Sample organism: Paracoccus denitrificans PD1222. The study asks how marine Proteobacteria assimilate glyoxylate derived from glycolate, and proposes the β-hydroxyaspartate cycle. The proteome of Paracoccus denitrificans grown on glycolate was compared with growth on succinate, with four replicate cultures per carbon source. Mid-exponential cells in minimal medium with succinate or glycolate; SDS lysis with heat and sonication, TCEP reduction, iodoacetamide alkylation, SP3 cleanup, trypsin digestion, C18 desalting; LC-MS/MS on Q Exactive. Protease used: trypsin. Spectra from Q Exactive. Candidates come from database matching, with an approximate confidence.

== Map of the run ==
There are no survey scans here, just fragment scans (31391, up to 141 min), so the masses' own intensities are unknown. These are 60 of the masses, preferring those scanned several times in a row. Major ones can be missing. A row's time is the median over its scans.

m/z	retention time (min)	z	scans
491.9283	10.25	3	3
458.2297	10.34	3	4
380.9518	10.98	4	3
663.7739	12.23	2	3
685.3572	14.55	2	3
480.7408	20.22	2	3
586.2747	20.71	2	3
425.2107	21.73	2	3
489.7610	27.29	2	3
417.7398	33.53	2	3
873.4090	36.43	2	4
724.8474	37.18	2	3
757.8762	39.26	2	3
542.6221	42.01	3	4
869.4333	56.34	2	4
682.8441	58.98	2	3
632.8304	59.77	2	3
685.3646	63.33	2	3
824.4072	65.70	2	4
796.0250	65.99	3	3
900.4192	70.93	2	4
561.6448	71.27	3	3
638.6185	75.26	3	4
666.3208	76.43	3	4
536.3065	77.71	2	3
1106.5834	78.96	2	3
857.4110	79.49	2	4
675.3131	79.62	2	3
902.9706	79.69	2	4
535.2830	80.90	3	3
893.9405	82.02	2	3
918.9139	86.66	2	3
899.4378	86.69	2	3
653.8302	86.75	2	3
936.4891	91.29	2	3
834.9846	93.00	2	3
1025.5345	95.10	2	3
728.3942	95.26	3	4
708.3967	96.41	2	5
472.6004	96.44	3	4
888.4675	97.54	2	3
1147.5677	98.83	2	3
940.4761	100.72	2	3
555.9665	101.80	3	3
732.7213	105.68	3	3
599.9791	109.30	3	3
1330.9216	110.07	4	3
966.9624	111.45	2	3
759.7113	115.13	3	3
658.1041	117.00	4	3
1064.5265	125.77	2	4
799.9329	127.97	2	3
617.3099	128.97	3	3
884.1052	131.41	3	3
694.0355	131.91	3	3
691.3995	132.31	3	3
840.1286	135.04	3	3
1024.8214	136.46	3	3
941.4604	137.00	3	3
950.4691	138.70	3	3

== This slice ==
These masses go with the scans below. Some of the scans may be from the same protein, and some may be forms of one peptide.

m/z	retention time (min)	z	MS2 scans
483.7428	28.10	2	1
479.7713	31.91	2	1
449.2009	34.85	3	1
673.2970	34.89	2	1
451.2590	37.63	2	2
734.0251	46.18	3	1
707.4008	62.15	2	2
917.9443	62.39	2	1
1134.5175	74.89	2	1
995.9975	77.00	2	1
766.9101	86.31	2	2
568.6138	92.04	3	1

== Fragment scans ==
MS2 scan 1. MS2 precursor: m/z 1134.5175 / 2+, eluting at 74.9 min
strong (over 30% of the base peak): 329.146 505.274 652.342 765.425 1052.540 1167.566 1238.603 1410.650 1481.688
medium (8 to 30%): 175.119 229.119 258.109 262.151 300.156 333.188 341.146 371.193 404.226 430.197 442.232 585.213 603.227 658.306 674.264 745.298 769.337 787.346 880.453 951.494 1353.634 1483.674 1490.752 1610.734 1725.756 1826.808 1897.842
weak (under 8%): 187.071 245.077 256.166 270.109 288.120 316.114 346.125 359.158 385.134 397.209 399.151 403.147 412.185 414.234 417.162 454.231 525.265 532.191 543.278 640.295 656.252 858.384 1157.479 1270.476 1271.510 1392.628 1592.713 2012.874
Peptide call: AAIDATDEAGDADTADLFTAASR (prob. 99%)
From: Ferritin, Dps family protein (Pden_1767, A1B2X0)
Identified fragments: 175.12: y1, 187.07: DA internal, 229.12: ID internal, 245.08: DE internal, 256.17: b3, 258.11: EAG internal, 262.15: y2, 270.11: DAT-H2O internal, 288.12: DAT internal, 300.16: AID internal, 316.11: DEA internal, 333.19: y3, 346.13: TDE internal, 359.16: ADTA internal, 371.19: b4, 403.15: DATD internal, 404.23: y4, 414.23: a5, 417.16: ATDE internal, 442.23: b5, 505.27: y5, 525.27: b6-H2O, 543.28: b6, 640.30: b7-H2O, 652.34: y6, 658.31: b7, 765.43: y7, 769.34: b8-H2O, 787.35: b8, 858.38: b9, 880.45: y8, 951.49: y9, 1052.54: y10, 1167.57: y11, 1238.60: y12, 1353.63: y13, 1410.65: y14, 1481.69: y15, 1592.71: y16-H2O, 1610.73: y16, 1725.76: y17, 1826.81: y18, 1897.84: y19, 2012.87: y20

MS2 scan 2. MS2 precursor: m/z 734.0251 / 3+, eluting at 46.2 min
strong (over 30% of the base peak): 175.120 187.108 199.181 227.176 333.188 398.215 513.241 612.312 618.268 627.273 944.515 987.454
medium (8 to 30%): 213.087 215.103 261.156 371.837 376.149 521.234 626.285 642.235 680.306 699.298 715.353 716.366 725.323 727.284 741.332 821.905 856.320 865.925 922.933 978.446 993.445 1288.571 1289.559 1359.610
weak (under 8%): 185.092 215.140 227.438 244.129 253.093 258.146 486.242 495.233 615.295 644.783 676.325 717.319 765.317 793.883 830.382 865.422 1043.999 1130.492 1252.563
Peptide call: ILEDSGLIAGTHYDTQSSHR (prob. 99%)
From: DNA recombination protein RmuC homolog (Pden_4070, A1B9E2)
Identified fragments: 175.12: y1, 199.18: a2, 227.18: b2, 258.15: SGL internal, 486.24: y4, 615.30: b6, 644.78: y11++, 680.31: y12++, 715.35: y6, 793.88: b15++, 821.91: y15++, 830.38: y7, 865.42: y16++, 865.93: y16++ M+1, 922.93: y17++, 978.45: y18-H2O++, 987.45: y18++, 993.45: y8, 1044.00: y19++, 1130.49: y9, 1288.57: y11, 1359.61: y12

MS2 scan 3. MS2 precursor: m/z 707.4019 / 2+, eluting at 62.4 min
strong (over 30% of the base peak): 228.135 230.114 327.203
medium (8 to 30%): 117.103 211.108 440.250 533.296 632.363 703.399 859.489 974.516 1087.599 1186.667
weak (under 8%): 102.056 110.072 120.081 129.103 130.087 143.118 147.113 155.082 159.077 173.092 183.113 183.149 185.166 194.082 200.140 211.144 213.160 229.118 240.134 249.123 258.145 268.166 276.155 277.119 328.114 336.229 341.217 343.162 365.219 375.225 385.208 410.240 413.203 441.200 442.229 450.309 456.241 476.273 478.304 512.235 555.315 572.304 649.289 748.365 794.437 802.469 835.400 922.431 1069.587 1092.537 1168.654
Peptide call: VQVLDGVAVGTVEK (prob. 99%)
From: Ferritin, Dps family protein (Pden_1767, A1B2X0)
Identified fragments: 102.06: imm(E), 129.10: y1-H2O, 130.09: y1-NH3, 147.11: y1, 159.08: GT internal, 185.17: VL-CO internal, 200.14: a2, 211.11: b2-NH3, 213.16: VL internal, 228.14: b2, 229.12: LD internal, 258.15: y2-H2O, 276.16: y2, 327.20: b3, 341.22: QVL internal, 343.16: DGVA internal, 375.23: y3, 385.21: VLDG internal, 476.27: y4, 533.30: y5, 555.32: b5, 632.36: y6, 703.40: y7, 802.47: y8, 859.49: y9, 974.52: y10, 1069.59: y11-H2O, 1087.60: y11, 1168.65: y12-H2O, 1186.67: y12

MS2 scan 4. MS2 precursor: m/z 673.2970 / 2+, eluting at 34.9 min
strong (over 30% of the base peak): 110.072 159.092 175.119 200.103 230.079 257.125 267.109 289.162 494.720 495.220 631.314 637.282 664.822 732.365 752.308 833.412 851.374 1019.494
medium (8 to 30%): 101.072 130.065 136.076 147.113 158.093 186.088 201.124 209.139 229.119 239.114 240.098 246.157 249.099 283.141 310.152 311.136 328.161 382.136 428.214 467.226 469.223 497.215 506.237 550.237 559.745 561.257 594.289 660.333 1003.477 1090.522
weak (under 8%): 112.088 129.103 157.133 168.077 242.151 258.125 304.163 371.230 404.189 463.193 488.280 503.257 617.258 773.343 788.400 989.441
Peptide call: LDEHVDMMAER (prob. 99%)
From: Ferritin, Dps family protein (Pden_1767, A1B2X0)
Identified fragments: 110.07: imm(H), 112.09: imm(R-NH3), 158.09: y1-NH3, 175.12: y1, 201.12: a2, 229.12: b2, 304.16: y2, 382.14: DEH internal, 467.23: a4, 494.72: y8++, 495.22: b4, 506.24: y4, 550.24: y9-H2O++, 594.29: b5, 637.28: y5, 752.31: y6, 851.37: y7
Another precursor seems to contribute: QGAAWTTGAVDGGR (2+), giving 186.09: b2, 257.13: b3, 289.16: y3, 328.16: b4, 404.19: y4, 503.26: y5, 631.31: y7, 732.37: y8, 833.41: y9, 1019.49: y10, 1090.52: y11

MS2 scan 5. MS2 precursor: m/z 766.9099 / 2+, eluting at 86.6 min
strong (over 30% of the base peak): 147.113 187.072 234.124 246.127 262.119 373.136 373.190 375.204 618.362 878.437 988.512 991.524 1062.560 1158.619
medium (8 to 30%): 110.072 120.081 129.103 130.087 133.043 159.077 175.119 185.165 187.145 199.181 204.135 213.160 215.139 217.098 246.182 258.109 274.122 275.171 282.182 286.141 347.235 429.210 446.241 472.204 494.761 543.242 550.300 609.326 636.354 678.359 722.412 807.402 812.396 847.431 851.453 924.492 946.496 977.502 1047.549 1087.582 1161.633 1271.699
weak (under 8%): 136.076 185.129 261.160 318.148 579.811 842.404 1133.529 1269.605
Peptide call: NFIAVHELFDTVK (prob. 99%)
From: Ferritin, Dps family protein (Pden_1767, A1B2X0)
Identified fragments: 110.07: imm(H), 120.08: imm(F), 129.10: y1-H2O, 130.09: y1-NH3, 147.11: y1, 185.13: IA internal, 234.12: a2, 246.18: y2, 261.16: FI internal, 262.12: b2, 375.20: b3, 429.21: b4-NH3, 446.24: b4, 494.76: y8++, 579.81: y10++, 609.33: y5, 636.35: y11++, 722.41: y6, 851.45: y7, 924.49: b8, 988.51: y8, 1087.58: y9, 1158.62: y10, 1271.70: y11
Another precursor seems to contribute: LVC[Carbamidomethyl]ITVNDPFVAGK (2+), giving 204.14: y2, 213.16: b2, 275.17: y3, 373.19: b3, 618.36: y6, 847.43: y8, 946.50: y9, 1047.55: y10

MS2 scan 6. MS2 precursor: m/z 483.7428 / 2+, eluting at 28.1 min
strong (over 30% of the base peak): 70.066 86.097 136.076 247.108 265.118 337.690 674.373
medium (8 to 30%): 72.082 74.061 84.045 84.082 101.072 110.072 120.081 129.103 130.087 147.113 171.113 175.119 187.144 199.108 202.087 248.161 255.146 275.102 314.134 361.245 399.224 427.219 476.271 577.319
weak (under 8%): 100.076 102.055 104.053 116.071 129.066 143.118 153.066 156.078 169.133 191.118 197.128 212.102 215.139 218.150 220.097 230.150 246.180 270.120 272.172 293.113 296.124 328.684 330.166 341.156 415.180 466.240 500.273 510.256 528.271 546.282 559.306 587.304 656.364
Peptide call: EYPTDLTK (prob. 99%)
From: Ferritin, Dps family protein (Pden_1767, A1B2X0)
Identified fragments: 70.07: imm(P), 74.06: imm(T), 84.05: imm(E-H2O), 84.08: imm(K-NH3), 86.10: imm(L/I), 102.06: a1, 129.10: y1-H2O, 130.09: y1-NH3, 136.08: imm(Y), 147.11: y1, 171.11: PT-CO internal, 187.14: LT-CO internal, 197.13: LT-H2O internal, 199.11: PT internal, 215.14: LT internal, 230.15: y2-H2O, 248.16: y2, 265.12: a2, 275.10: b2-H2O, 293.11: b2, 296.12: PTD-H2O internal, 314.13: PTD internal, 328.68: y6-H2O++, 330.17: TDL internal, 337.69: y6++, 361.25: y3, 427.22: PTDL internal, 476.27: y4, 559.31: y5-H2O, 577.32: y5, 656.36: y6-H2O, 674.37: y6

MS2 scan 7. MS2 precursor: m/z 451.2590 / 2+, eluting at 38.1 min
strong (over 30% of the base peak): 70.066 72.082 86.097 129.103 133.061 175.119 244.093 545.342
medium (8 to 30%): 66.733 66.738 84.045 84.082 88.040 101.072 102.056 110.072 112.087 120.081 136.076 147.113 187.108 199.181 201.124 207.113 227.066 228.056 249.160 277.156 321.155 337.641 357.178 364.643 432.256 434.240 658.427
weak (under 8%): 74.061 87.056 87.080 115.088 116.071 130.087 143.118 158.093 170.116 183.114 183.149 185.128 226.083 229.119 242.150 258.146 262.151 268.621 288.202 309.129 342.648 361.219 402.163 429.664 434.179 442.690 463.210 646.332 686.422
Peptide call: DQLLAVSR (prob. 99%)
From: DNA recombination protein RmuC homolog (Pden_4070, A1B9E2)
Identified fragments: 72.08: imm(V), 84.05: imm(Q-NH3), 86.10: imm(L/I), 88.04: a1, 101.07: imm(Q), 112.09: imm(R-NH3), 158.09: y1-NH3, 175.12: y1, 185.13: LA internal, 187.11: VS internal, 226.08: b2-H2O, 227.07: b2-NH3, 242.15: QL internal, 244.09: b2, 258.15: AVS internal, 262.15: y2, 357.18: b3, 361.22: y3, 432.26: y4, 545.34: y5, 658.43: y6

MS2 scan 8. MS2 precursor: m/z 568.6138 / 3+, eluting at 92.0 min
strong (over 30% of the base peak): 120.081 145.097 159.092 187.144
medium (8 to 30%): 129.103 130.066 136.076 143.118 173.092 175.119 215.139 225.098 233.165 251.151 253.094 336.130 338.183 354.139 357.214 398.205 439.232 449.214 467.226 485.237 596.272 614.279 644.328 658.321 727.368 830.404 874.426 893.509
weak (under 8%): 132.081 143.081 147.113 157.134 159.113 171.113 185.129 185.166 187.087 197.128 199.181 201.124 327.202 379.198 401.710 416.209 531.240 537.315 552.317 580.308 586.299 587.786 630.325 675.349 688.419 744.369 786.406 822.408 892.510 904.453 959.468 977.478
Peptide call: TADKDLWFLESHLE (prob. 99%)
From: Ferritin, Dps family protein (Pden_1767, A1B2X0)
Identified fragments: 120.08: imm(F), 145.10: a2, 159.09: imm(W), 173.09: b2, 225.10: SH internal, 251.15: HL internal, 336.13: ESH-H2O internal, 338.18: SHL internal, 354.14: ESH internal, 357.21: KDL internal, 398.21: y3, 416.21: b4, 467.23: y4-H2O, 485.24: y4, 531.24: b5, 596.27: y5-H2O, 614.28: y5, 644.33: b6, 727.37: y6, 830.40: b7, 874.43: y7, 959.47: b8-H2O, 977.48: b8

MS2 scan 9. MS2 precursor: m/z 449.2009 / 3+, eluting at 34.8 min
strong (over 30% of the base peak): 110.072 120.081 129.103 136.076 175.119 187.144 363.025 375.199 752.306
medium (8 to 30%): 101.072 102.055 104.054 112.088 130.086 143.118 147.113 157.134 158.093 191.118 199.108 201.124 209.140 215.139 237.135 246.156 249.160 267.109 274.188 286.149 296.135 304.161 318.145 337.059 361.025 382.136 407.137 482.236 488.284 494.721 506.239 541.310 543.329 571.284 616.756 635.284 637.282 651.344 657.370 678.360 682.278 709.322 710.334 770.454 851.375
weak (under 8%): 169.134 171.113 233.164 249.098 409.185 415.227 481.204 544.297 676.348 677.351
The same neutral mass as scan 4, in a different charge state and at about the same time. The peaks in common include scan 4's y1, y2, y4, y5, y6, y7 and y8++.
Peptide call: LDEHVDMMAER (prob. 99%)
From: Ferritin, Dps family protein (Pden_1767, A1B2X0)
Identified fragments: 102.06: imm(E), 104.05: imm(M), 110.07: imm(H), 112.09: imm(R-NH3), 158.09: y1-NH3, 175.12: y1, 201.12: a2, 286.15: y2-H2O, 304.16: y2, 375.20: y3, 382.14: DEH internal, 481.20: DEHV internal, 494.72: y8++, 506.24: y4, 616.76: y10++, 637.28: y5, 709.32: b6, 752.31: y6, 851.38: y7
Another precursor seems to contribute: SAHVSIDPESM[Oxidation]R (3+), giving 296.14: b3, 409.19: y3, 482.24: b5, 635.28: y5

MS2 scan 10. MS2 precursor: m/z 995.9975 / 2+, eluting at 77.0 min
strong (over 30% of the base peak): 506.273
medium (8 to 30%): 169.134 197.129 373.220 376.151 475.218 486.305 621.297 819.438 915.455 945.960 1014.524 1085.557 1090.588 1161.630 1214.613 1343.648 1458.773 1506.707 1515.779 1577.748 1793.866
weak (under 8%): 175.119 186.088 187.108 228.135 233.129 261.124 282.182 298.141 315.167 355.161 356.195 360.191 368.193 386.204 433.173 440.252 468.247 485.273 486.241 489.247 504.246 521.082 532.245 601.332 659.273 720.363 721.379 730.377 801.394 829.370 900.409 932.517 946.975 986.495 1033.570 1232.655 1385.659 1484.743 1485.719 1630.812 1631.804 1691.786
Peptide call: VSLNAYEEAVNAEDLPTR (prob. 90%)
From: DNA recombination protein RmuC homolog (Pden_4070, A1B9E2)
Identified fragments: 175.12: y1, 187.11: b2, 282.18: b3-H2O, 315.17: SLN internal, 356.20: y3-NH3, 373.22: y3, 386.20: SLNA internal, 468.25: b5-NH3, 485.27: b5, 486.31: y4, 601.33: y5, 730.38: y6, 915.46: y8, 1014.52: y9, 1085.56: y10, 1214.61: y11, 1343.65: y12, 1506.71: y13, 1577.75: y14, 1691.79: y15

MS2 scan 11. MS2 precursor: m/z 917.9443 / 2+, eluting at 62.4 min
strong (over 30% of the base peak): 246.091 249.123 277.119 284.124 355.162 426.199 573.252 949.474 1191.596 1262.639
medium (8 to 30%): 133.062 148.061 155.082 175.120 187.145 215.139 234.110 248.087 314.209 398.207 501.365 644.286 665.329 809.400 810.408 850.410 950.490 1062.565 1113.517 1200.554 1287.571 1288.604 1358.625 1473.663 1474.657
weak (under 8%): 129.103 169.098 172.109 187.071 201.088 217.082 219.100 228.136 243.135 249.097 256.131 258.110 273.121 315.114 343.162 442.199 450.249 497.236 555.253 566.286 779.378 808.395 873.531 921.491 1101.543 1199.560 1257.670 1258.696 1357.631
Peptide call: IALDHDGGAVLEAPGEAAE (prob. 99%)
From: DNA recombination protein RmuC homolog (Pden_4070, A1B9E2)
Identified fragments: 148.06: y1, 201.09: y2-H2O, 219.10: y2, 228.14: GAV internal, 258.11: GEA internal, 284.12: PGE internal, 355.16: EAPG internal, 426.20: PGEAA internal, 573.25: y6, 644.29: y7, 665.33: b6, 779.38: b8, 850.41: b9, 949.47: b10, 1062.57: b11, 1191.60: b12, 1262.64: b13

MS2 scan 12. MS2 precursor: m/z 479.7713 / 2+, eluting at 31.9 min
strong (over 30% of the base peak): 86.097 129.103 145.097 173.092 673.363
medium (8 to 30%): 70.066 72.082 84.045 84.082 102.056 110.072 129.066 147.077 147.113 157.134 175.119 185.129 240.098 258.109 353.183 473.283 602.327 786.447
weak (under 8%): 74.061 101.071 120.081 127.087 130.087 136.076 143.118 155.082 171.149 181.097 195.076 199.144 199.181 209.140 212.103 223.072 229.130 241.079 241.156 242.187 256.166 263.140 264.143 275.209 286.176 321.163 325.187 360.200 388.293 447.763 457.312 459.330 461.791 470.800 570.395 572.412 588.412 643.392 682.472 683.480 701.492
Peptide call: TAIAELNAR (prob. 99%)
From: Ferritin, Dps family protein (Pden_1767, A1B2X0)
Identified fragments: 74.06: a1, 84.05: imm(E-H2O), 86.10: imm(L/I), 102.06: imm(E), 145.10: a2, 155.08: b2-H2O, 157.13: AI-CO internal, 173.09: b2, 175.12: y1, 185.13: AI internal, 229.13: y2-NH3, 256.17: AIA internal, 286.18: b3, 360.20: y3, 473.28: y4, 602.33: y5, 673.36: y6, 786.45: y7

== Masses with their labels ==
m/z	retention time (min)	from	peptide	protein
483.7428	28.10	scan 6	EYPTDLTK	Ferritin, Dps family protein (A1B2X0)
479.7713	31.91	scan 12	TAIAELNAR	Ferritin, Dps family protein (A1B2X0)
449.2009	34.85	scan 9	LDEHVDMMAER	Ferritin, Dps family protein (A1B2X0)
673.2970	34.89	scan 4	LDEHVDMMAER	Ferritin, Dps family protein (A1B2X0)
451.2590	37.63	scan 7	DQLLAVSR	DNA recombination protein RmuC homolog (A1B9E2)
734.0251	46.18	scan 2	ILEDSGLIAGTHYDTQSSHR	DNA recombination protein RmuC homolog (A1B9E2)
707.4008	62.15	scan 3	VQVLDGVAVGTVEK	Ferritin, Dps family protein (A1B2X0)
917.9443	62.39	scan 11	IALDHDGGAVLEAPGEAAE	DNA recombination protein RmuC homolog (A1B9E2)
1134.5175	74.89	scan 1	AAIDATDEAGDADTADLFTAASR	Ferritin, Dps family protein (A1B2X0)
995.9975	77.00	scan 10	VSLNAYEEAVNAEDLPTR	DNA recombination protein RmuC homolog (A1B9E2)
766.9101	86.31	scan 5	NFIAVHELFDTVK	Ferritin, Dps family protein (A1B2X0)
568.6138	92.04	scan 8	TADKDLWFLESHLE	Ferritin, Dps family protein (A1B2X0)

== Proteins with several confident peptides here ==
- Scans 1, 3, 4, 5, 6, 8, 9 and 12: 7 peptides of Ferritin, Dps family protein (Pden_1767, A1B2X0). These scans cover residues 15-23, 45-57, 60-84, 93-100 and 121-157 of its 157 residues.
- Scans 2, 7, 10 and 11: 4 peptides of DNA recombination protein RmuC homolog (Pden_4070, A1B9E2). These scans cover residues 88-95, 265-284, 311-328 and 486-504 of its 504 residues.